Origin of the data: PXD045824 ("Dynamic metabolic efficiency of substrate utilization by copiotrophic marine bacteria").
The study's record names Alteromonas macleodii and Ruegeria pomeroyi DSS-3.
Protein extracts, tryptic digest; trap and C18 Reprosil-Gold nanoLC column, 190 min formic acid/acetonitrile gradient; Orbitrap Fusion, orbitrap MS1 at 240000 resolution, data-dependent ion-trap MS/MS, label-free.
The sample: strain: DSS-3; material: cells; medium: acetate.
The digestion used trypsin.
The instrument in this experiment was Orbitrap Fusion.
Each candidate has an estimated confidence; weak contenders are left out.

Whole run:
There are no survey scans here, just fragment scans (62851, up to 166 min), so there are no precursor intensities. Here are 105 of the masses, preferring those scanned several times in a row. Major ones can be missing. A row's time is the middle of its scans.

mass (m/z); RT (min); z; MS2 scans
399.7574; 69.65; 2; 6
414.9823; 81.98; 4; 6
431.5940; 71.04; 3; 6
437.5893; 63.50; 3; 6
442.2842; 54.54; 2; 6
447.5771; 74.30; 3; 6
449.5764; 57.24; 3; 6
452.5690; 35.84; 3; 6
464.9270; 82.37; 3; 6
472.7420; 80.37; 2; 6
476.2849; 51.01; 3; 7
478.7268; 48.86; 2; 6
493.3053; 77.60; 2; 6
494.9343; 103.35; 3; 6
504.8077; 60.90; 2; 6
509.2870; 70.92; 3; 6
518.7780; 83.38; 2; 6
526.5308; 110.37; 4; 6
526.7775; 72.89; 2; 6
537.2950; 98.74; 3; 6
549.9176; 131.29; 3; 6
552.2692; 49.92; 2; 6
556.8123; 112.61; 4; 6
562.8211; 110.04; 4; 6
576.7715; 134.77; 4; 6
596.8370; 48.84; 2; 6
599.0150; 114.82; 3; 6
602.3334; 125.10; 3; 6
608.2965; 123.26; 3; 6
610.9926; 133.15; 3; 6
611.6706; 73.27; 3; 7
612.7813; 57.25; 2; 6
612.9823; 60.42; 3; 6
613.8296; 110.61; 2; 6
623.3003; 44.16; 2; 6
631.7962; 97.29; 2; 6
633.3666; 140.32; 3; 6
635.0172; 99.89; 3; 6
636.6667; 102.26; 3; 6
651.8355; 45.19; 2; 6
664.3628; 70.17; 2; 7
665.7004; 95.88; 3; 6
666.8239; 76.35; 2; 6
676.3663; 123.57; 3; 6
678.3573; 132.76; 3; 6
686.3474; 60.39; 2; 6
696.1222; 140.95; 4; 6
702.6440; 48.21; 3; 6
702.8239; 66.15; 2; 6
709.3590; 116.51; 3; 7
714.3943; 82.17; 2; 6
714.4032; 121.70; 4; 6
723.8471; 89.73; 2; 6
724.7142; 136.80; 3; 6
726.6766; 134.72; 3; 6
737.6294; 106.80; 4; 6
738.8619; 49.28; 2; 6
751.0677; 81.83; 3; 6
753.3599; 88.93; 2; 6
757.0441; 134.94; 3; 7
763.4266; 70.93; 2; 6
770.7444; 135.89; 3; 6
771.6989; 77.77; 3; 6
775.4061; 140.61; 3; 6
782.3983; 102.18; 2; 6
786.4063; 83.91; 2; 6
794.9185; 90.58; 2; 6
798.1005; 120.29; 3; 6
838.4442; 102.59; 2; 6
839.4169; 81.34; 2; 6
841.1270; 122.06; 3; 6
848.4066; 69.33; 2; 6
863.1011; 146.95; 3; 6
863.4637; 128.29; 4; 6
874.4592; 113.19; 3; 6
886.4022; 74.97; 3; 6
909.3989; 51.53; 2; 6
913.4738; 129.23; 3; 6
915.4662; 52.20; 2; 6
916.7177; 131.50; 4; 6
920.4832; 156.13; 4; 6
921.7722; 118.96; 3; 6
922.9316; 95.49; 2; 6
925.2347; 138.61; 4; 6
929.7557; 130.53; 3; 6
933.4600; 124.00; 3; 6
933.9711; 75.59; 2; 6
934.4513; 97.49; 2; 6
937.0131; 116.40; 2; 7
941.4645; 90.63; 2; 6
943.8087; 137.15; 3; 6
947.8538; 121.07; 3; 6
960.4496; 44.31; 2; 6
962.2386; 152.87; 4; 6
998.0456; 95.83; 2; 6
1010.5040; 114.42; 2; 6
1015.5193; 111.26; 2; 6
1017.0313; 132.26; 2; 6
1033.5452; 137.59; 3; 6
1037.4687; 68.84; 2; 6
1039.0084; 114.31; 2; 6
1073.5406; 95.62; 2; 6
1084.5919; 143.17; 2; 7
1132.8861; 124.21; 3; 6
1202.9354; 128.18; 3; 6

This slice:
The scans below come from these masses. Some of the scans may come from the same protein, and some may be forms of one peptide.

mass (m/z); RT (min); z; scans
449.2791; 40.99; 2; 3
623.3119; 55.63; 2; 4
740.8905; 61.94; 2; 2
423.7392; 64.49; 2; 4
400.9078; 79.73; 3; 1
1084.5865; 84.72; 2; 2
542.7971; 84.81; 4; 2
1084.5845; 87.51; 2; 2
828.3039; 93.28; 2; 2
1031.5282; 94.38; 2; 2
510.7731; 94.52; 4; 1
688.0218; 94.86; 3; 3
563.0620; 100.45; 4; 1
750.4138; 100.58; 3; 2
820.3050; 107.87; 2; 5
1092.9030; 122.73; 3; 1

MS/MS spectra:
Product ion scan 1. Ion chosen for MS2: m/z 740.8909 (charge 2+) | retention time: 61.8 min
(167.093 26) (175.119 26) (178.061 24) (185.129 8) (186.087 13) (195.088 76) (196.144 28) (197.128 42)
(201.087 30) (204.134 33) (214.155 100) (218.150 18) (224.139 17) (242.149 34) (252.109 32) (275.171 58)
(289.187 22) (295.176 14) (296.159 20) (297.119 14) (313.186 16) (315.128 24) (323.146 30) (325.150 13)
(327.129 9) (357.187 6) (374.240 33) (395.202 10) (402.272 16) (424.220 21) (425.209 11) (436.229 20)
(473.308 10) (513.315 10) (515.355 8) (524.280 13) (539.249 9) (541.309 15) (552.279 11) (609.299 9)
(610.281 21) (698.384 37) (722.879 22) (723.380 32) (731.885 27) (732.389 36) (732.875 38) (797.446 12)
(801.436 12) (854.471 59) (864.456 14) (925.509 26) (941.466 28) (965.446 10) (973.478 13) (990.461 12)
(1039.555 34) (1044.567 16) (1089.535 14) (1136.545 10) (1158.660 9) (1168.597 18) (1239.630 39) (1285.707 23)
Peptide call: QIAENAGVD(-18.01)GAVVAGK (fairly high)
Source protein: Chaperonin GroEL (groEL, Q5LV15)
Fragment assignments: 214.155 [a2+]; 854.471 [y10+]; 275.171 [y3+]; 1239.630 [y14+]; 698.384 [y8+]; 732.389 [prec-H2O++ iso1]; 242.149 [b2+]; 1039.555 [y12+]; 204.134 [y2+]; 374.240 [y4+]; 201.087 [int. AE]; 731.885 [prec-H2O++]; 925.509 [y11+]; 315.128 [int. AEN]; 424.220 [b4-H2O+]; 610.281 [b6-NH3+]; 296.159 [b3-NH3+]; 1168.597 [y13+]; 224.139 [b2-H2O+]; 313.186 [b3+]; 297.119 [int. AEN-H2O]; 1089.535 [b12-H2O+]; 295.176 [b3-H2O+]; 186.087 [int. NA]; 325.150 [int. AGVD(-18.01)]; 797.446 [y9+]; 990.461 [b11-H2O+]; 473.308 [y5+]; 539.249 [b5-NH3+]; 609.299 [b6-H2O+]; 185.129 [int. IA]

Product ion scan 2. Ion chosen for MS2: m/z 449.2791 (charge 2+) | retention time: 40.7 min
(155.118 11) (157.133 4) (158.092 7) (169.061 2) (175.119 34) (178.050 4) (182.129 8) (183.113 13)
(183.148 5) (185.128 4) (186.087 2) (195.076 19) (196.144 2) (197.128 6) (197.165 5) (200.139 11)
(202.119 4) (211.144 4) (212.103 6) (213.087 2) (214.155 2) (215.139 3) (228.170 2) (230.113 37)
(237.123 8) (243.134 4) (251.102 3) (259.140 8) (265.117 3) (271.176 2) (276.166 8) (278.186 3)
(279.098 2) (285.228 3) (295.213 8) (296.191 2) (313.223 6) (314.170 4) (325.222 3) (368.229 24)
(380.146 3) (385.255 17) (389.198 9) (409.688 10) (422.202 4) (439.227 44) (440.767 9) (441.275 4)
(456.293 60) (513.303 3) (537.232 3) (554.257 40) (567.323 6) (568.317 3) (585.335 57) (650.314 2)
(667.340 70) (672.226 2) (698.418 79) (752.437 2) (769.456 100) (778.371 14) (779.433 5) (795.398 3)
Peptide call: KAIEAPLR (high)
Source protein: Chaperonin GroEL (groEL, Q5LV15)
Fragment assignments: 769.456 [y7+]; 698.418 [y6+]; 456.293 [y4+]; 585.335 [y5+]; 175.119 [y1+]; 368.229 [y3-NH3+]; 385.255 [y3+]; 183.113 [b2-NH3+]; 200.139 [b2+]; 440.767 [prec-NH3++]; 295.213 [b3-H2O+]; 182.129 [b2-H2O+]; 158.092 [y1-NH3+]; 313.223 [b3+]; 567.323 [y5-H2O+]; 183.148 [int. PL-CO]; 157.133 [int. AI-CO]; 211.144 [int. PL]; 314.170 [int. AIE]; 243.134 [int. IE]; 185.128 [int. AI]; 285.228 [a3+]; 513.303 [b5+]; 215.139 [int. IE-CO]; 271.176 [y2-NH3+]
Probable second peptide in the scan: TQIDYTR (2+, m/z 448.73): 230.113 [b2+]; 276.166 [y2+]; 439.227 [y3+]; 554.257 [y4+]; 667.340 [y5+]; 795.398 [y6+]

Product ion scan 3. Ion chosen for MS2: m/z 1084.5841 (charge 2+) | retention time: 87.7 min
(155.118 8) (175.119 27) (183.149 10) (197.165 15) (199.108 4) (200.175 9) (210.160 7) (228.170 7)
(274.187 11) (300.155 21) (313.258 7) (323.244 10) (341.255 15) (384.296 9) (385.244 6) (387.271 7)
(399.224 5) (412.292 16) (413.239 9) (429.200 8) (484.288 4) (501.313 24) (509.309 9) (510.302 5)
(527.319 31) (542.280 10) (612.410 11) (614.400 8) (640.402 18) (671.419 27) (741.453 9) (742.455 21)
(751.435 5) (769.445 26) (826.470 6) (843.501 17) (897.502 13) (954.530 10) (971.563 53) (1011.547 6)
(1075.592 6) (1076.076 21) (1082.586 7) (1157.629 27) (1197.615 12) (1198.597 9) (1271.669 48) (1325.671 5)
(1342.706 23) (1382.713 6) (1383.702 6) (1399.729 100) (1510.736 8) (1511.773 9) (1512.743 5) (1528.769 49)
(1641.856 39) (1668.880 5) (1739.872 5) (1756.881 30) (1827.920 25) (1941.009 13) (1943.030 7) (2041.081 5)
Peptide call: KVLADLEGANADQTAGINIVR (high)
Source protein: Chaperonin GroEL (groEL, Q5LV15)
Fragment assignments: 1399.729 [y14+]; 971.563 [y9+]; 1528.769 [y15+]; 1271.669 [y12+]; 1641.856 [y16+]; 527.319 [b5+]; 1756.881 [y17+]; 671.419 [y6+]; 175.119 [y1+]; 1157.629 [y11+]; 769.445 [b7+]; 1827.920 [y18+]; 501.313 [y4+]; 1342.706 [y13+]; 1076.076 [prec-NH3++]; 300.155 [int. LAD]; 742.455 [y7+]; 640.402 [b6+]; 843.501 [y8+]; 412.292 [b4+]; 341.255 [b3+]; 897.502 [b9+]; 1941.009 [y19+]; 1197.615 [b12+]; 612.410 [a6+]; 274.187 [y2+]; 323.244 [b3-H2O+]; 954.530 [y9-NH3+]; 384.296 [a4+]; 509.309 [b5-H2O+]; 200.175 [a2+]; 413.239 [int. LADL]; 741.453 [a7+]; 429.200 [int. ADLE]; 614.400 [y5+]; 387.271 [y3+]; 313.258 [a3+]; 228.170 [b2+]; 1082.586 [b11+]; 210.160 [b2-H2O+]; 1382.713 [y14-NH3+]; 1011.547 [b10+]; 826.470 [b8+]; 751.435 [b7-H2O+]; 399.224 [int. VLAD]; 1325.671 [b13+]; 484.288 [y4-NH3+]

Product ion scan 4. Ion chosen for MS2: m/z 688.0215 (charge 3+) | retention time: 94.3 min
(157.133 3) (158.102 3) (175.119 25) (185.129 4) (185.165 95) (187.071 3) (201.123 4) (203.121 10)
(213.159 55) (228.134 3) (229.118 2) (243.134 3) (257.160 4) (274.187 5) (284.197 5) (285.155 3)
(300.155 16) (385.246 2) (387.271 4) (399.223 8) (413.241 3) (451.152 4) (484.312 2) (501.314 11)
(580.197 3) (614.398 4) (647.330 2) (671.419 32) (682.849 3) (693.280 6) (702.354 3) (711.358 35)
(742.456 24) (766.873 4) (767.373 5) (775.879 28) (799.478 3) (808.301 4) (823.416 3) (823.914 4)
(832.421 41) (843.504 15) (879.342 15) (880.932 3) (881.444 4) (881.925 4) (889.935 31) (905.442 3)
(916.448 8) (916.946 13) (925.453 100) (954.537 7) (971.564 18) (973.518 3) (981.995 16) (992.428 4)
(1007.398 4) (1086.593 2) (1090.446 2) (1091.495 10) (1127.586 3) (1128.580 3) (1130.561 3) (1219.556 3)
Peptide call: not identified

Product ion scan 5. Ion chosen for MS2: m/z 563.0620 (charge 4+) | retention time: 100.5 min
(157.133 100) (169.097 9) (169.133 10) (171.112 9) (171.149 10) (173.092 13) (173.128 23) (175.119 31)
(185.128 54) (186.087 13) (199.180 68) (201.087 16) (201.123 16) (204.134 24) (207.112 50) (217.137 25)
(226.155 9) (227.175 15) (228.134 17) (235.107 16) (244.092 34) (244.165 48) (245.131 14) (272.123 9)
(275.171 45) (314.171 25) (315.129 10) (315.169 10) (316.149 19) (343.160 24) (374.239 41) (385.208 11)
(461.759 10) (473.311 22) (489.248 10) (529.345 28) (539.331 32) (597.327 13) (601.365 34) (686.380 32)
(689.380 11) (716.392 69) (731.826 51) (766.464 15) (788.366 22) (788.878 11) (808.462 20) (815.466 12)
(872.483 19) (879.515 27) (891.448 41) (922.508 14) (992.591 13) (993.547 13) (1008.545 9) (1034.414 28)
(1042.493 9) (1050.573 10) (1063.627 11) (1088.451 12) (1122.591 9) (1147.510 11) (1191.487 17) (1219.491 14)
Relative to scan 1, this peptide measures about 768.45 Da heavier. Recurring here: scan 1's y2+, y3+, y4+ and y5+.
Peptide call: AIEAPLRQIAENAGVDGAVVAGK (high)
Source protein: Chaperonin GroEL (groEL, Q5LV15)
Fragment assignments: 157.133 [a2+]; 716.392 [y8+]; 185.128 [b2+]; 275.171 [y3+]; 374.239 [y4+]; 601.365 [y7+]; 244.092 [int. DGA]; 879.515 [b8+]; 314.171 [b3+]; 343.160 [int. AGVD]; 204.134 [y2+]; 473.311 [y5+]; 872.483 [y10+]; 228.134 [int. AGV]; 992.591 [b9+]; 815.466 [y9+]; 385.208 [b4+]; 1063.627 [b10+]; 689.380 [b13++]; 315.129 [int. AEN]; 272.123 [int. GVD]

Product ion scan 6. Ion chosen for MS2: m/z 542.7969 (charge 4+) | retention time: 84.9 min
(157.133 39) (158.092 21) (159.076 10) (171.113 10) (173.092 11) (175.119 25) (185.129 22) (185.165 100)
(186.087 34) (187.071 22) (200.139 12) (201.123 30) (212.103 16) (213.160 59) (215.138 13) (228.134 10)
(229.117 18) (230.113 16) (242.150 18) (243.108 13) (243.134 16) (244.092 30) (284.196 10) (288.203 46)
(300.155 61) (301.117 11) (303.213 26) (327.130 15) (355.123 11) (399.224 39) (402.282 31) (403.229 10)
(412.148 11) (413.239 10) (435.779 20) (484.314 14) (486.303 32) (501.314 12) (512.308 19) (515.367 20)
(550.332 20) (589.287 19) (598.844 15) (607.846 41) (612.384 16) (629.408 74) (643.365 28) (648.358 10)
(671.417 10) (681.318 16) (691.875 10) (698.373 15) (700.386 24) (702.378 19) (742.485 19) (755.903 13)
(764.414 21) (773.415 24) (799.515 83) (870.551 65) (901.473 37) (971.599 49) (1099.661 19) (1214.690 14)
Peptide call: VLADLEGANADQTAGINIVRK (high)
Source protein: Chaperonin GroEL (groEL, Q5LV15)
Fragment assignments: 185.165 [a2+]; 799.515 [y7+]; 629.408 [y5+]; 870.551 [y8+]; 300.155 [int. LAD]; 213.160 [b2+]; 971.599 [y9+]; 607.846 [y11++]; 157.133 [int. LA-CO]; 399.224 [b4+]; 186.087 [int. AN]; 486.303 [y9++]; 402.282 [y3+]; 201.123 [int. DL-CO]; 244.092 [int. DQ]; 643.365 [y12++]; 303.213 [y2+]; 700.386 [y13++]; 187.071 [int. AD]; 185.129 [int. LA]; 158.092 [int. AN-CO]; 764.414 [y15++]; 435.779 [y8++]; 515.367 [y4+]; 550.332 [y10++]; 512.308 [b5+]; 1099.661 [y10+]; 242.150 [int. AGI]; 229.117 [int. DL]; 243.134 [int. LE]; 212.103 [int. QT-H2O]; 230.113 [int. QT]; 612.384 [y5-NH3+]; 698.373 [b7+]; 598.844 [y11-H2O++]; 1214.690 [y11+]; 484.314 [a5+]; 243.108 [int. GAN]; 215.138 [int. LE-CO]; 755.903 [y15-NH3++]; 200.139 [int. IN-CO]; 173.092 [int. TA]; 691.875 [y13-NH3++]; 228.134 [int. IN]; 159.076 [int. AD-CO]; 284.196 [b3+]; 171.113 [int. GI]; 413.239 [int. LADL]

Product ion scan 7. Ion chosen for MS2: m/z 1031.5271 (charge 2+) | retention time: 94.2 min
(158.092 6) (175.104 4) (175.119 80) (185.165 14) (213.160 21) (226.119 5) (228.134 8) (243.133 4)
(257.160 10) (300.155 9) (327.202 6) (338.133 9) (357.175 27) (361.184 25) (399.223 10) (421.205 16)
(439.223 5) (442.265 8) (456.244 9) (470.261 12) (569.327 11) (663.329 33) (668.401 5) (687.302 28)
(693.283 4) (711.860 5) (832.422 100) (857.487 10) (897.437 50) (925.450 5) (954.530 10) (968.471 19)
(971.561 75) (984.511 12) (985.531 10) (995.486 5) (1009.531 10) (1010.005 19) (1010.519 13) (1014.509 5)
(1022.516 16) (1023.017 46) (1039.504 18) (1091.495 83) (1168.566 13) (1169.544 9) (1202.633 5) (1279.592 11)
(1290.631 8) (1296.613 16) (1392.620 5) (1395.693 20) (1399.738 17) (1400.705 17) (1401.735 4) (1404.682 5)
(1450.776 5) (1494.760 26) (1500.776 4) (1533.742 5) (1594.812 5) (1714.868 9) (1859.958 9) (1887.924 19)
Peptide call: VLADLEGANADQTAGINIVR, carrying a sodium ion in place of a proton (+21.982 Da) at an undetermined site (low)
Source protein: Chaperonin GroEL (groEL, Q5LV15), if the peptide is right
Fragment assignments: 1091.495 [b11+]; 175.119 [y1+]; 971.561 [y9+]; 1023.017 [prec-NH3++]; 663.329 [b6+]; 213.160 [b2+]; 1887.924 [b19+]; 1399.738 [y14+]; 421.205 [b4+]; 1022.516 [prec-H2O++]; 185.165 [a2+]; 257.160 [y2-NH3+]; 954.530 [y9-NH3+]; 300.155 [int. LEG]; 228.134 [int. IN]; 158.092 [y1-NH3+]; 327.202 [int. NIV]; 925.450 [y18++]; 243.133 [int. LE]

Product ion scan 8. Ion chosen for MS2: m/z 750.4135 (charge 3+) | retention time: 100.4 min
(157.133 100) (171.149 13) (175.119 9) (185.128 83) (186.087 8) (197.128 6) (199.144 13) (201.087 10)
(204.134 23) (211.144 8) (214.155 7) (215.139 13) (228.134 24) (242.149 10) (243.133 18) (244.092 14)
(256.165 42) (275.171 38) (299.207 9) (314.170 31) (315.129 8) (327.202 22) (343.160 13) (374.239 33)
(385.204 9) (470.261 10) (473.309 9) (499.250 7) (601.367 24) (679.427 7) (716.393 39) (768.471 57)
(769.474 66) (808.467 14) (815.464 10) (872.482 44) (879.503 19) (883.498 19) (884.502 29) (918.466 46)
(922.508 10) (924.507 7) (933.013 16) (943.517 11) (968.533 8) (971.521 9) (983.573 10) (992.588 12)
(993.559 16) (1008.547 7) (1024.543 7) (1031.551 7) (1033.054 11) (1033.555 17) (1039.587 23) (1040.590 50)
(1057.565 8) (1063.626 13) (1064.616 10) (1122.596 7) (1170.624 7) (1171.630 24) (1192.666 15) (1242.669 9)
Same neutral mass as scan 5, in a different charge state and at about the same time. The peaks in common include that scan's y2+, y3+, y4+, y5+, y7+, y8+, y9+ and y10+.
Peptide call: AIEAPLRQIAENAGVDGAVVAGK (high)
Source protein: Chaperonin GroEL (groEL, Q5LV15)
Fragment assignments: 157.133 [a2+]; 185.128 [b2+]; 872.482 [y10+]; 716.393 [y8+]; 275.171 [y3+]; 374.239 [y4+]; 314.170 [b3+]; 228.134 [int. AGV]; 601.367 [y7+]; 204.134 [y2+]; 879.503 [b8+]; 243.133 [int. IE]; 1033.555 [y21++ iso1]; 933.013 [y19++]; 1192.666 [b11+]; 244.092 [int. EN]; 343.160 [int. AGVD]; 1063.626 [b10+]; 199.144 [int. VV]; 215.139 [int. IE-CO]; 171.149 [int. VV-CO]; 992.588 [b9+]; 943.517 [y11+]; 1033.054 [y21++]; 242.149 [int. QI]; 201.087 [int. EA]; 815.464 [y9+]; 473.309 [y5+]; 385.204 [b4+]; 1057.565 [y12+]; 186.087 [int. NA]; 315.129 [int. AEN]; 211.144 [int. PL]; 968.533 [y20++]; 924.507 [y19-NH3++]; 214.155 [int. QI-CO]; 679.427 [int. PLRQIA]; 1024.543 [y21-NH3++]
Probable second peptide in the scan: ALAAMGVDPVQGVLR (2+, m/z 748.91): 175.119 [y1+]; 256.165 [b3+]; 327.202 [b4+]; 768.471 [y7+]; 883.498 [y8+]; 1039.587 [y10+]; 1170.624 [y11+]

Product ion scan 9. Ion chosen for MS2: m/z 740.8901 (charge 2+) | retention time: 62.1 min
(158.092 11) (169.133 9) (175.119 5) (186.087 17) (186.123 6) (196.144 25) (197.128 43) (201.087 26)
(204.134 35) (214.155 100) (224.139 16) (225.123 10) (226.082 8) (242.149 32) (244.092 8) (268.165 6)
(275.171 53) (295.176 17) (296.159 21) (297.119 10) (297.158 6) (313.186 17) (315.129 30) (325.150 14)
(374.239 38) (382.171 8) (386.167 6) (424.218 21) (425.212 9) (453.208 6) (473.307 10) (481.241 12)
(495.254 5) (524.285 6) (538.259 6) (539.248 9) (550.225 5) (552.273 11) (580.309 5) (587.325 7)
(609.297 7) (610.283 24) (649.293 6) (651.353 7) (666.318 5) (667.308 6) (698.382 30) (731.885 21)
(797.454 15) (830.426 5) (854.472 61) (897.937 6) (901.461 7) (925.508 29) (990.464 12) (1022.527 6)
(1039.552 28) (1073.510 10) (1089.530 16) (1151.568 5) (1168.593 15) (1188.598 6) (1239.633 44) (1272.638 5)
The same precursor as scan 1 and at about the same time. The peaks in common include that scan's y5+, y8+, y9+, y10+, y11+, y12+, y13+ and y14+.
Peptide call: QIAENAGVD(-18.01)GAVVAGK (fairly high)
Source protein: Chaperonin GroEL (groEL, Q5LV15)
Fragment assignments: 214.155 [a2+]; 854.472 [y10+]; 275.171 [y3+]; 1239.633 [y14+]; 374.239 [y4+]; 204.134 [y2+]; 242.149 [b2+]; 698.382 [y8+]; 315.129 [int. AEN]; 925.508 [y11+]; 1039.552 [y12+]; 201.087 [int. AE]; 610.283 [b6-NH3+]; 424.218 [b4-H2O+]; 731.885 [prec-H2O++]; 296.159 [b3-NH3+]; 186.087 [int. NA]; 313.186 [b3+]; 295.176 [b3-H2O+]; 1089.530 [b12-H2O+]; 224.139 [b2-H2O+]; 1168.593 [y13+]; 797.454 [y9+]; 325.150 [int. AGVD(-18.01)]; 990.464 [b11-H2O+]; 158.092 [int. NA-CO]; 297.119 [int. AEN-H2O]; 473.307 [y5+]; 225.123 [b2-NH3+]; 539.248 [b5-NH3+]; 226.082 [int. D(-18.01)GA]; 244.092 [int. EN]; 609.297 [b6-H2O+]; 1188.598 [b13-H2O+]; 1022.527 [y12-NH3+]; 186.123 [y2-H2O+]; 386.167 [int. AENA]; 538.259 [b5-H2O+]; 667.308 [b7-NH3+]; 666.318 [b7-H2O+]; 1151.568 [y13-NH3+]

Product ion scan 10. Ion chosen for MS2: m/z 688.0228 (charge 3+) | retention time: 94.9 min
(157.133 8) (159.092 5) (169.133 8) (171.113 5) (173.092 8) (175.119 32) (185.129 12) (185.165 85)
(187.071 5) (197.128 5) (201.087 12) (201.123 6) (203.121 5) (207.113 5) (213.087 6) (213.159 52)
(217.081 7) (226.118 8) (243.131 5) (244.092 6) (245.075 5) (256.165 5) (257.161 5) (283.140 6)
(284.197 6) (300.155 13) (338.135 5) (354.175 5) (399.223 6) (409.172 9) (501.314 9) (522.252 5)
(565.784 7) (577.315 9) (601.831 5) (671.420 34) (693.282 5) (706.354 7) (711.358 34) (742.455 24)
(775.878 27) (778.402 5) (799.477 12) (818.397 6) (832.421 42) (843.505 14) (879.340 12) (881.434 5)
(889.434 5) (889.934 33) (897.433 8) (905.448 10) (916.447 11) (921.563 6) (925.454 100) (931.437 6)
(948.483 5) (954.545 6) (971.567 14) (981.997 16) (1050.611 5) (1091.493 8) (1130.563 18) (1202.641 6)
Relative to scan 3, the neutral mass is about 106.11 Da lighter. Recurring here: that scan's y1+, y4+, y6+, y7+, y8+ and y9+. Moved by the same mass: that scan's b12+ to 1091.493 (b11+ here).
Peptide call: VLADLEGANADQTAGINIVR with a sodium ion in place of a proton (+21.982 Da); the site is not settled (fairly high)
Source protein: Chaperonin GroEL (groEL, Q5LV15)
Fragment assignments: 925.454 [y18++]; 185.165 [a2+]; 213.159 [b2+]; 832.421 [y16++]; 711.358 [y14++]; 671.420 [y6+]; 889.934 [y17++]; 175.119 [y1+]; 775.878 [y15++]; 742.455 [y7+]; 981.997 [y19++]; 843.505 [y8+]; 971.567 [y9+]; 300.155 [int. LAD]; 185.129 [int. LA]; 916.447 [y18-H2O++]; 501.314 [y4+]; 1091.493 [b11+]; 173.092 [int. TA]; 157.133 [int. LA-CO]; 954.545 [y9-NH3+]; 399.223 [b4+]; 284.197 [b3+]; 243.131 [int. LE]; 171.113 [int. GI]; 187.071 [int. AD]; 257.161 [y2-NH3+]

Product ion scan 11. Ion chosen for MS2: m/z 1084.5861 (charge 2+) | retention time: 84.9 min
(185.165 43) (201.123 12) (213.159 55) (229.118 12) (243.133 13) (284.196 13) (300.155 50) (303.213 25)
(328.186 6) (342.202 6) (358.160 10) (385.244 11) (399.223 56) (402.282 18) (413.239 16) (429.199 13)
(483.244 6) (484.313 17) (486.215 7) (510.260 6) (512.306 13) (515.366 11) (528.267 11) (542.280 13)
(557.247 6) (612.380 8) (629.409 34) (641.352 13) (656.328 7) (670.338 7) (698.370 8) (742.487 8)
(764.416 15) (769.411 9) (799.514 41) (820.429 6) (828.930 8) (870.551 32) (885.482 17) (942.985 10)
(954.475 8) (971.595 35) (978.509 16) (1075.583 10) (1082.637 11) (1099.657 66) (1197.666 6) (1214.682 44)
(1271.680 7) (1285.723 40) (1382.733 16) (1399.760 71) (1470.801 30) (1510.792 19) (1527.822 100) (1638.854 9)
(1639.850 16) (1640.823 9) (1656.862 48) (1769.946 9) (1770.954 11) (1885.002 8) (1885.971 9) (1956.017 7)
The same neutral mass as scan 6, in a different charge state and at about the same time. Shared peaks include that scan's y4+, y5+, y7+, y8+, y9+, y10+, y11+ and y15++.
Peptide call: VLADLEGANADQTAGINIVRK (high)
Source protein: Chaperonin GroEL (groEL, Q5LV15)
Fragment assignments: 1527.822 [y15+]; 1399.760 [y13+]; 1099.657 [y10+]; 399.223 [b4+]; 213.159 [b2+]; 300.155 [int. LAD]; 1656.862 [y16+]; 1214.682 [y11+]; 185.165 [a2+]; 799.514 [y7+]; 1285.723 [y12+]; 971.595 [y9+]; 629.409 [y5+]; 870.551 [y8+]; 1470.801 [y14+]; 303.213 [y2+]; 1510.792 [y15-NH3+]; 402.282 [y3+]; 885.482 [y17++]; 484.313 [a5+]; 1382.733 [y13-NH3+]; 413.239 [int. LADL]; 1639.850 [y16-NH3+]; 978.509 [y19++]; 764.416 [y15++]; 429.199 [int. ADLE]; 641.352 [b6+]; 284.196 [b3+]; 512.306 [b5+]; 243.133 [int. LE]; 229.118 [int. DL]; 201.123 [int. DL-CO]; 515.366 [y4+]; 1770.954 [y17+ iso1]; 1082.637 [y10-NH3+]; 358.160 [int. DLE]; 1075.583 [prec-H2O++]; 942.985 [y18++]; 769.411 [b8+]; 1769.946 [y17+]; 1638.854 [y16-H2O+]; 828.930 [y16++]; 612.380 [y5-NH3+]; 698.370 [b7+]; 742.487 [y6+]; 1956.017 [y19+]; 1197.666 [y11-NH3+]; 820.429 [y16-NH3++]

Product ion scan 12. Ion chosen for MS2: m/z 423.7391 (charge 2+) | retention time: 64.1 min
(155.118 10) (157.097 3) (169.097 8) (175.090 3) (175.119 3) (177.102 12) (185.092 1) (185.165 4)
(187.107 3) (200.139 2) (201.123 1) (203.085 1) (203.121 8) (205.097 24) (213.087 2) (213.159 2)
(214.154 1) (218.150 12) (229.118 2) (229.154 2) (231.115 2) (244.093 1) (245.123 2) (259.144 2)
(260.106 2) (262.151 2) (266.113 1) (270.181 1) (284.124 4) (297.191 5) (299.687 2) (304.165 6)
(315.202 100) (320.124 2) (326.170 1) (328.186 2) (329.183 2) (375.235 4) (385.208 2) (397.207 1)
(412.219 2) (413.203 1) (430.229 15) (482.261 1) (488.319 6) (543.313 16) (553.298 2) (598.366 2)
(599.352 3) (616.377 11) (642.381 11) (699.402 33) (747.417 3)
Peptide call: FGVIDPAK (high)
Source protein: Chaperonin GroEL (groEL, Q5LV15)
Fragment assignments: 315.202 [y3+]; 699.402 [y7+]; 205.097 [b2+]; 543.313 [y5+]; 430.229 [y4+]; 218.150 [y2+]; 177.102 [a2+]; 642.381 [y6+]; 169.097 [int. PA]; 304.165 [b3+]; 297.191 [y3-H2O+]; 185.165 [int. VI-CO]; 284.124 [int. DPA]; 157.097 [int. GV]; 229.118 [int. ID]; 412.219 [y4-H2O+]; 385.208 [int. GVID]; 213.087 [int. DP]; 200.139 [y2-H2O+]; 328.186 [int. VID]; 213.159 [int. VI]; 413.203 [y4-NH3+]; 201.123 [y2-NH3+]; 397.207 [int. IDPA]; 270.181 [int. GVI]; 326.170 [int. IDP]; 185.092 [int. DP-CO]

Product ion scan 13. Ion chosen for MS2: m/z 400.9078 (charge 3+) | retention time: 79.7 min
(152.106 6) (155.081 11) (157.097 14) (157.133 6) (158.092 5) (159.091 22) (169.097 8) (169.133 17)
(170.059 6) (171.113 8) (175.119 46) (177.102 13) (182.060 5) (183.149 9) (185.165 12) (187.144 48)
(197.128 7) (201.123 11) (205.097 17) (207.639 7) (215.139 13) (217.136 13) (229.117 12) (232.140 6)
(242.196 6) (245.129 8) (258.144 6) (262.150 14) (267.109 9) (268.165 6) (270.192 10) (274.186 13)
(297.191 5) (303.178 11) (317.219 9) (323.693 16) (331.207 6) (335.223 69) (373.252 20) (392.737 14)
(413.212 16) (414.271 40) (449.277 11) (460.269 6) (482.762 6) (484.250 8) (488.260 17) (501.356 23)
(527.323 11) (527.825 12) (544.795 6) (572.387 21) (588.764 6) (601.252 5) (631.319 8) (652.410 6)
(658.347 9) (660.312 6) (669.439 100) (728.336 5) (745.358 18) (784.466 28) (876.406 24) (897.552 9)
Relative to scan 12, the neutral mass is about 354.24 Da heavier. The peaks in common include scan 12's b2+. Moved by the same mass: that scan's y2+ to 572.387 (y5+ here), y3+ to 669.439 (y6+ here), y4+ to 784.466 (y7+ here), y5+ to 897.552 (y8+ here).
Peptide call: FGVIDPAKVVR (high)
Source protein: Chaperonin GroEL (groEL, Q5LV15)
Fragment assignments: 669.439 [y6+]; 335.223 [y6++]; 175.119 [y1+]; 784.466 [y7+]; 572.387 [y5+]; 373.252 [y3+]; 205.097 [b2+]; 392.737 [y7++]; 157.097 [int. GV]; 177.102 [a2+]; 274.186 [y2+]; 527.825 [y10++ iso1]; 229.117 [int. ID]; 527.323 [y10++]; 201.123 [int. ID-CO]; 449.277 [y8++]; 897.552 [y8+]; 169.097 [int. PA]; 652.410 [y6-NH3+]; 297.191 [int. PAK]; 158.092 [y1-NH3+]
Probable second peptide in the scan: LTIMNFAHEK (3+, m/z 401.88): 215.139 [b2+]; 413.212 [y3+]; 484.250 [y4+]; 631.319 [y5+]; 745.358 [y6+]; 876.406 [y7+]

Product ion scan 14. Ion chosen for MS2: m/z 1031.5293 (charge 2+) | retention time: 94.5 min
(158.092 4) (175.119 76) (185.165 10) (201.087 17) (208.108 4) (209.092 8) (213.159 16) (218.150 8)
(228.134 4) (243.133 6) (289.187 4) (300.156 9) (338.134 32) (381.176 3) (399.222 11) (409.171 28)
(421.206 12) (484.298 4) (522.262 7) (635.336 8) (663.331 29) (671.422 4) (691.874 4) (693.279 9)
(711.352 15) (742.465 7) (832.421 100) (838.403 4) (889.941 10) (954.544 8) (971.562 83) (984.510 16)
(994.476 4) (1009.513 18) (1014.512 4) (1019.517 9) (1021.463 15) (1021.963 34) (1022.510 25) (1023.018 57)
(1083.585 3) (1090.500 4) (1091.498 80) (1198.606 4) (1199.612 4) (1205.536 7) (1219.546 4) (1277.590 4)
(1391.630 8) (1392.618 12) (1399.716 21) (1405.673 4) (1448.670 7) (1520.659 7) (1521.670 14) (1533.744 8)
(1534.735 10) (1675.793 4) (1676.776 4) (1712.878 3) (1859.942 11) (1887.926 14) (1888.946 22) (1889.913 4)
The same neutral mass as scan 10, at another charge and at about the same time. A modification may sit on another residue here, which would move the fragments between the two sites. Recurring here: that scan's b2+, b11+, y1+, y6+, y7+, y9+ and y17++.
Peptide call: VLADLEGANADQTAGINIVR and a sodium ion in place of a proton (+21.982 Da), position not fixed by the fragments (fairly high)
Source protein: Chaperonin GroEL (groEL, Q5LV15)
Fragment assignments: 971.562 [y9+]; 1091.498 [b11+]; 175.119 [y1+]; 1023.018 [prec-NH3++]; 663.331 [b6+]; 1022.510 [prec-H2O++]; 1399.716 [y14+]; 213.159 [b2+]; 1887.926 [b19+]; 421.206 [b4+]; 1859.942 [a19+]; 185.165 [a2+]; 889.941 [y17++]; 300.156 [int. LEG]; 954.544 [y9-NH3+]; 1391.630 [b14+]; 635.336 [a6+]; 1448.670 [b15+]; 742.465 [y7+]; 243.133 [int. LE]; 228.134 [int. IN]; 1219.546 [b12+]; 671.422 [y6+]; 158.092 [y1-NH3+]; 1675.793 [b17+]

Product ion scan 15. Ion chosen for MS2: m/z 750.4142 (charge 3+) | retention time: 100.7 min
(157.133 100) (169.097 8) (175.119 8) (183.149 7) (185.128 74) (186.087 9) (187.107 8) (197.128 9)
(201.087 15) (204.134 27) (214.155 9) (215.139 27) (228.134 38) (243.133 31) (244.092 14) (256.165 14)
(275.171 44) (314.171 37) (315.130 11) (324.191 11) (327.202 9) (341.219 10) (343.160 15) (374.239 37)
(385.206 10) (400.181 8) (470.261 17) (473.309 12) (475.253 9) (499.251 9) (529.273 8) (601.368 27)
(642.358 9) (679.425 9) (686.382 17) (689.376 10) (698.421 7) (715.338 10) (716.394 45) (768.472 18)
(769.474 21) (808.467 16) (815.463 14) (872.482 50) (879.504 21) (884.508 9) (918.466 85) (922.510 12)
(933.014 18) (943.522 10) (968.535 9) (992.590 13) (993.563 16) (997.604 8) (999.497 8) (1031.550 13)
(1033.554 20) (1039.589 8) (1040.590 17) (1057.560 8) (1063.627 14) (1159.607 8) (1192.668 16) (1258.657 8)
The same neutral mass as scan 5, in a different charge state and at about the same time. The peaks in common include that scan's y2+, y3+, y4+, y5+, y7+, y8+, y9+ and y10+.
Peptide call: AIEAPLRQIAENAGVDGAVVAGK (high)
Source protein: Chaperonin GroEL (groEL, Q5LV15)
Fragment assignments: 157.133 [a2+]; 185.128 [b2+]; 872.482 [y10+]; 716.394 [y8+]; 275.171 [y3+]; 228.134 [int. AGV]; 314.171 [b3+]; 374.239 [y4+]; 243.133 [int. IE]; 601.368 [y7+]; 204.134 [y2+]; 215.139 [int. IE-CO]; 879.504 [b8+]; 933.014 [y19++]; 1192.668 [b11+]; 201.087 [int. EA]; 343.160 [int. AGVD]; 815.463 [y9+]; 244.092 [int. EN]; 1063.627 [b10+]; 992.590 [b9+]; 473.309 [y5+]; 315.130 [int. AEN]; 689.376 [b13++]; 341.219 [int. AVVA]; 385.206 [b4+]; 943.522 [y11+]; 186.087 [int. NA]; 968.535 [y20++]; 679.425 [int. PLRQIA]; 169.097 [int. AP]; 1057.560 [y12+]; 187.107 [y2-NH3+]
Probable second peptide in the scan: ALAAMGVDPVQGVLR (2+, m/z 748.91): 175.119 [y1+]; 256.165 [b3+]; 327.202 [b4+]; 768.472 [y7+]; 1039.589 [y10+]

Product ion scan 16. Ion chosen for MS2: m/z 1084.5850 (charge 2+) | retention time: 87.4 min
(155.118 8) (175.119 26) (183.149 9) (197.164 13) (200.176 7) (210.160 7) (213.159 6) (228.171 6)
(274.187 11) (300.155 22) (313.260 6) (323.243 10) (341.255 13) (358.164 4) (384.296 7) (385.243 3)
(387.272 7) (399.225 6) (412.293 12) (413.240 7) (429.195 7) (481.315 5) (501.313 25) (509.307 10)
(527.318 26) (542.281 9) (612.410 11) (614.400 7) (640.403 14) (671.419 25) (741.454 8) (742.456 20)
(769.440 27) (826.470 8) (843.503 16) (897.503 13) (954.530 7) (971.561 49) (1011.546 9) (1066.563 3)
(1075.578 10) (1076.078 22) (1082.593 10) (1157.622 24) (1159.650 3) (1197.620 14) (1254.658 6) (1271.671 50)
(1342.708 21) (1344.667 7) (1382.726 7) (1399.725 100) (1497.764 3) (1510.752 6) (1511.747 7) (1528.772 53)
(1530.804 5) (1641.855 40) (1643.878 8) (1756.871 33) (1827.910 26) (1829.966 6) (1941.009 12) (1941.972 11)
The same precursor as scan 3 and at about the same time. Shared peaks include scan 3's y12+, y13+, y14+, y15+, y16+, y17+, y18+ and y19+.
Peptide call: KVLADLEGANADQTAGINIVR (high)
Source protein: Chaperonin GroEL (groEL, Q5LV15)
Fragment assignments: 1399.725 [y14+]; 1528.772 [y15+]; 1271.671 [y12+]; 971.561 [y9+]; 1641.855 [y16+]; 1756.871 [y17+]; 769.440 [b7+]; 175.119 [y1+]; 1827.910 [y18+]; 527.318 [b5+]; 501.313 [y4+]; 671.419 [y6+]; 1157.622 [y11+]; 300.155 [int. LAD]; 1076.078 [prec-NH3++]; 1342.708 [y13+]; 742.456 [y7+]; 843.503 [y8+]; 640.403 [b6+]; 1197.620 [b12+]; 341.255 [b3+]; 897.503 [b9+]; 412.293 [b4+]; 1941.009 [y19+]; 274.187 [y2+]; 612.410 [a6+]; 509.307 [b5-H2O+]; 323.243 [b3-H2O+]; 1075.578 [prec-H2O++]; 1082.593 [b11+]; 1011.546 [b10+]; 741.454 [a7+]; 826.470 [b8+]; 200.176 [a2+]; 387.272 [y3+]; 1511.747 [y15-NH3+]; 614.400 [y5+]; 954.530 [y9-NH3+]; 429.195 [int. ADLE]; 413.240 [int. LADL]; 210.160 [b2-H2O+]; 384.296 [a4+]; 313.260 [a3+]; 1510.752 [y15-H2O+]; 213.159 [int. VL]; 399.225 [int. VLAD]; 228.171 [b2+]; 1497.764 [b15+]

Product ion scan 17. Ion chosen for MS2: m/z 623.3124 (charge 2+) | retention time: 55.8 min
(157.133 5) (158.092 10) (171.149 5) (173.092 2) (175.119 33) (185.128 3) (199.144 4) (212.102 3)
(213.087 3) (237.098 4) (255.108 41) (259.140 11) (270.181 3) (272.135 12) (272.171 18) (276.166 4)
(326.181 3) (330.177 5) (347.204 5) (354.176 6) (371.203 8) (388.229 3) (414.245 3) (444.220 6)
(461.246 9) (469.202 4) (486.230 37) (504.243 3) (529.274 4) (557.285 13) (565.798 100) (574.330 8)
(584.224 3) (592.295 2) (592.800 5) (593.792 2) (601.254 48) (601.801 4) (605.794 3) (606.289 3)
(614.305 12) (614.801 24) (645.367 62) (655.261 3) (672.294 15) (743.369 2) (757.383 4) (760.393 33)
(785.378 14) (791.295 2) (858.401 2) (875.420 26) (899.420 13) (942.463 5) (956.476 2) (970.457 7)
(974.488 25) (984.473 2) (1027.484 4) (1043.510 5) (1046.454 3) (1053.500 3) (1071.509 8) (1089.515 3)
Peptide call: DRVDDALNATR (high)
Source protein: Chaperonin GroEL (groEL, Q5LV15)
Fragment assignments: 565.798 [y10++]; 645.367 [y6+]; 601.254 [b5+]; 255.108 [b2-NH3+]; 486.230 [b4+]; 175.119 [y1+]; 760.393 [y7+]; 875.420 [y8+]; 974.488 [y9+]; 614.801 [prec-NH3++]; 672.294 [b6+]; 785.378 [b7+]; 557.285 [y10-NH3++]; 899.420 [b8+]; 614.305 [prec-H2O++]; 272.135 [b2+]; 259.140 [y2-NH3+]; 158.092 [y1-NH3+]; 461.246 [y4+]; 371.203 [b3+]; 1071.509 [b10+]; 574.330 [y5+]; 970.457 [b9+]; 354.176 [b3-NH3+]; 444.220 [y4-NH3+]; 347.204 [y3+]; 942.463 [a9+]; 330.177 [y3-NH3+]; 157.133 [int. AL-CO]; 1043.510 [a10+]; 276.166 [y2+]; 469.202 [b4-NH3+]; 757.383 [a7+]; 1053.500 [b10-H2O+]; 185.128 [int. AL]; 655.261 [b6-NH3+]; 858.401 [y8-NH3+]; 956.476 [y9-H2O+]; 173.092 [int. AT]; 743.369 [y7-NH3+]

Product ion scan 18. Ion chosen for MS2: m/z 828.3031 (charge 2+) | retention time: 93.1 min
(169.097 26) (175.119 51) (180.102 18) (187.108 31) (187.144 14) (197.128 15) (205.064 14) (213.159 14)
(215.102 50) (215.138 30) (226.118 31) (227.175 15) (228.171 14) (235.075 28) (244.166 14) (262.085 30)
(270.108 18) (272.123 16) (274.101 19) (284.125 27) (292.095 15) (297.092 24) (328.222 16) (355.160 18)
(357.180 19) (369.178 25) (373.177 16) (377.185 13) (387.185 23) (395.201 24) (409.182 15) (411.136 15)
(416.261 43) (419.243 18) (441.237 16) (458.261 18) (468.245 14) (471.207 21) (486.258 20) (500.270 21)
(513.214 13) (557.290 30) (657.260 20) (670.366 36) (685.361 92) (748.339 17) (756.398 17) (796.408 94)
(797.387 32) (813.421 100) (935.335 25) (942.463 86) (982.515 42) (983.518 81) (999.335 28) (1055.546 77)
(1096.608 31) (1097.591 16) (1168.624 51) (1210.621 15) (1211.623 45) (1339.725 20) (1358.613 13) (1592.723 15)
Peptide call: DAPAGGGMPDMGGMGGM(+15.99)M (fairly high)
Source protein: Chaperonin GroEL (groEL, Q5LV15)
Fragment assignments: 999.335 [y10+]; 284.125 [b3+]; 935.335 [y10-CH4SO+]; 297.092 [y2+]; 657.260 [b8+]; 355.160 [b4+]; 411.136 [y4+]
Probable second peptide in the scan: VGDTLLLEGAPGDIQR (2+, m/z 827.45): 175.119 [y1+]; 272.123 [b3+]; 416.261 [y3+]; 685.361 [y6+]; 756.398 [y7+]; 813.421 [y8+]; 942.463 [y9+]; 1055.546 [y10+]; 1168.624 [y11+]

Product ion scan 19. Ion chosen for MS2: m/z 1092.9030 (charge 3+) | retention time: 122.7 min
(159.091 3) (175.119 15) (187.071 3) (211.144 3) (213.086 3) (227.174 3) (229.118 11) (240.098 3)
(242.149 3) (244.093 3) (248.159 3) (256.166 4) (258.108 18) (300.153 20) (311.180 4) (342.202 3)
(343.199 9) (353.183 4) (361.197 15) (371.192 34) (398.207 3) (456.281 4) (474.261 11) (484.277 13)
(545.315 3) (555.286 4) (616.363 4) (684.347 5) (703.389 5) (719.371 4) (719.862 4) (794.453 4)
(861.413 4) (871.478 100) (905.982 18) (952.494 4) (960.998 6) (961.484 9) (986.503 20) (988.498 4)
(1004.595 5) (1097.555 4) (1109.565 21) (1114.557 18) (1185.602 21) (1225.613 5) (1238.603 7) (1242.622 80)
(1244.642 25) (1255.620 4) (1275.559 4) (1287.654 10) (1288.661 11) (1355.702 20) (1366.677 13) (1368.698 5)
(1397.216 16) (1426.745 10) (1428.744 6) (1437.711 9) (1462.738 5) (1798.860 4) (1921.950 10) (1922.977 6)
Peptide call: unidentified
Several fragments fit a peptide of similar m/z: LDAALPGRPIQTLMDEQAIGAQDPASAALWR (3+, m/z 1092.57): 175.119 [y1+]; 229.118 [b2+]; 300.153 [b3+]; 361.197 [y2+]; 371.192 [b4+]; 484.277 [b5+]; 545.315 [y4+]; 703.389 [y6+]; 794.453 [b8+]; 871.478 [y8+]; 986.503 [y9+]; 1004.595 [b10+]; 1114.557 [y10+]; 1185.602 [y11+]; 1242.622 [y12+]; 1355.702 [y13+]; 1426.745 [y14+]

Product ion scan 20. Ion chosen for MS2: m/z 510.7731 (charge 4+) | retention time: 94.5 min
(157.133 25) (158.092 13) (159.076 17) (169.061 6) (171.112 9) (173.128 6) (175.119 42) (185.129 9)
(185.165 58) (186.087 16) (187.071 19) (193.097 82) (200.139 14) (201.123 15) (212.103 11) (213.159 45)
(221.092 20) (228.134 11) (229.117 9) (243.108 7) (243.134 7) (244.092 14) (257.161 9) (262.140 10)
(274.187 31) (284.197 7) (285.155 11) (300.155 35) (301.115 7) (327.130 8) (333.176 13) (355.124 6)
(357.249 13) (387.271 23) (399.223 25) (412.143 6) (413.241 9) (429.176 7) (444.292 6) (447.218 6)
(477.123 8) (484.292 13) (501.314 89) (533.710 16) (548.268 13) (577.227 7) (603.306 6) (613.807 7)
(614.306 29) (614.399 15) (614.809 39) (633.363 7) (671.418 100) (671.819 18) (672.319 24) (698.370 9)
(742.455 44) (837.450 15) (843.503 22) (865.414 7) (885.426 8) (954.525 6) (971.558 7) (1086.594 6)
Relative to scan 14, the neutral mass is about 21.98 Da lighter. Recurring here: scan 14's b2+, y1+, y6+, y7+ and y9+. Shifted by that mass: scan 14's b4+ to 399.223.
Peptide call: VLADLEGANADQTAGINIVR (high)
Source protein: Chaperonin GroEL (groEL, Q5LV15)
Fragment assignments: 671.418 [y6+]; 501.314 [y4+]; 185.165 [a2+]; 213.159 [b2+]; 742.455 [y7+]; 175.119 [y1+]; 300.155 [int. LAD]; 274.187 [y2+]; 399.223 [b4+]; 157.133 [int. LA-CO]; 387.271 [y3+]; 843.503 [y8+]; 187.071 [int. AD]; 159.076 [int. AD-CO]; 186.087 [int. AN]; 201.123 [int. DL-CO]; 614.399 [y5+]; 244.092 [int. DQ]; 200.139 [int. IN-CO]; 484.292 [y4-NH3+]; 158.092 [y1-NH3+]; 228.134 [int. IN]; 285.155 [int. GIN]; 229.117 [int. DL]; 413.241 [int. LADL]; 698.370 [b7+]; 171.112 [int. GI]; 257.161 [y2-NH3+]; 185.129 [int. LA]; 243.108 [int. GAN]; 301.115 [int. NAD]; 243.134 [int. LE]; 971.558 [y9+]; 284.197 [b3+]; 1086.594 [y10+]

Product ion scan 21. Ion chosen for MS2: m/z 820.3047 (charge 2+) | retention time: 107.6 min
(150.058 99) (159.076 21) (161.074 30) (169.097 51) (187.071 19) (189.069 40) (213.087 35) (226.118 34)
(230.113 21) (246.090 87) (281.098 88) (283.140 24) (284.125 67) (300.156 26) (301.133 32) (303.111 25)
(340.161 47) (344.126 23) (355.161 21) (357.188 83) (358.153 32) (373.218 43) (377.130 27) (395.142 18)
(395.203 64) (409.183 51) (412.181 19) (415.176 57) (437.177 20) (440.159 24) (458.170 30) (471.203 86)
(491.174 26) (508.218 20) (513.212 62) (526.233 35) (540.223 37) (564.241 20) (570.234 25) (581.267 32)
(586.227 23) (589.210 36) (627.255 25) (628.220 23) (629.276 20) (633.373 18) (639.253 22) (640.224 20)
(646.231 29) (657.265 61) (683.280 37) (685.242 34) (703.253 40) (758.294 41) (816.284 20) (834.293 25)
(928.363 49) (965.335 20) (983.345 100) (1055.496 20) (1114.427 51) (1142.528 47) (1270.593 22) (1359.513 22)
Compared with scan 18, the neutral mass is about 16.00 Da lighter. The peaks in common include that scan's b3+, b4+ and b8+. Shifted by that mass: scan 18's y2+ to 281.098, y4+ to 395.142, y10+ to 983.345.
Peptide call: DAPAGGGMPDMGGMGGMM (high)
Source protein: Chaperonin GroEL (groEL, Q5LV15)
Fragment assignments: 983.345 [y10+]; 150.058 [y1+]; 281.098 [y2+]; 246.090 [int. GGM]; 471.203 [int. PAGGGM]; 284.125 [b3+]; 657.265 [b8+]; 1114.427 [b13+]; 340.161 [int. PAGGG]; 589.210 [int. PDMGGM]; 226.118 [int. PAG]; 458.170 [int. PDMGG]; 377.130 [y4-H2O+]; 303.111 [int. GGGM]; 283.140 [int. PAGG]; 344.126 [int. MPD]; 1359.513 [b16+]; 639.253 [b8-H2O+]; 355.161 [b4+]; 159.076 [a2+]; 508.218 [b7-H2O+]; 640.224 [y7+]; 965.335 [y10-H2O+]; 187.071 [b2+]; 412.181 [b5+]; 395.142 [y4+]

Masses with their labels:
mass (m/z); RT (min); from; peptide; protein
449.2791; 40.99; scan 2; KAIEAPLR; groEL
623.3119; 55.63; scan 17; DRVDDALNATR; groEL
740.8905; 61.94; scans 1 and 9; QIAENAGVD(-18.01)GAVVAGK; groEL
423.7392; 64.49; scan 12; FGVIDPAK; groEL
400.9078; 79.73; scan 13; FGVIDPAKVVR; groEL
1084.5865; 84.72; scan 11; VLADLEGANADQTAGINIVRK; groEL
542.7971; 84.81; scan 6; VLADLEGANADQTAGINIVRK; groEL
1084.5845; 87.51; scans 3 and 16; KVLADLEGANADQTAGINIVR; groEL
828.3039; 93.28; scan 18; DAPAGGGMPDMGGMGGM(+15.99)M; groEL
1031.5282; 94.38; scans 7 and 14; VLADLEGANADQTAGINIVR with a sodium ion in place of a proton (+21.982 Da) (unlocalised); groEL
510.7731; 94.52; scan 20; VLADLEGANADQTAGINIVR; groEL
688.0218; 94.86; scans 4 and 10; VLADLEGANADQTAGINIVR and a sodium ion in place of a proton (+21.982 Da), position not fixed by the fragments; groEL
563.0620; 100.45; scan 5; AIEAPLRQIAENAGVDGAVVAGK; groEL
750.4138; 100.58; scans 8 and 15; AIEAPLRQIAENAGVDGAVVAGK; groEL
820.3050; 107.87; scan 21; DAPAGGGMPDMGGMGGMM; groEL
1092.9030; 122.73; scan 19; unknown; -

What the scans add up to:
- Scans 1, 2, 3, 5, 6, 8, 9, 10, 11, 12, 13, 14, 15, 16, 17, 18, 20 and 21: 10 peptides of Chaperonin GroEL (groEL, Q5LV15). These scans cover residues 394-404, 424-468, 492-502 and 529-546 of its 546 residues. Scan 7 may belong here too.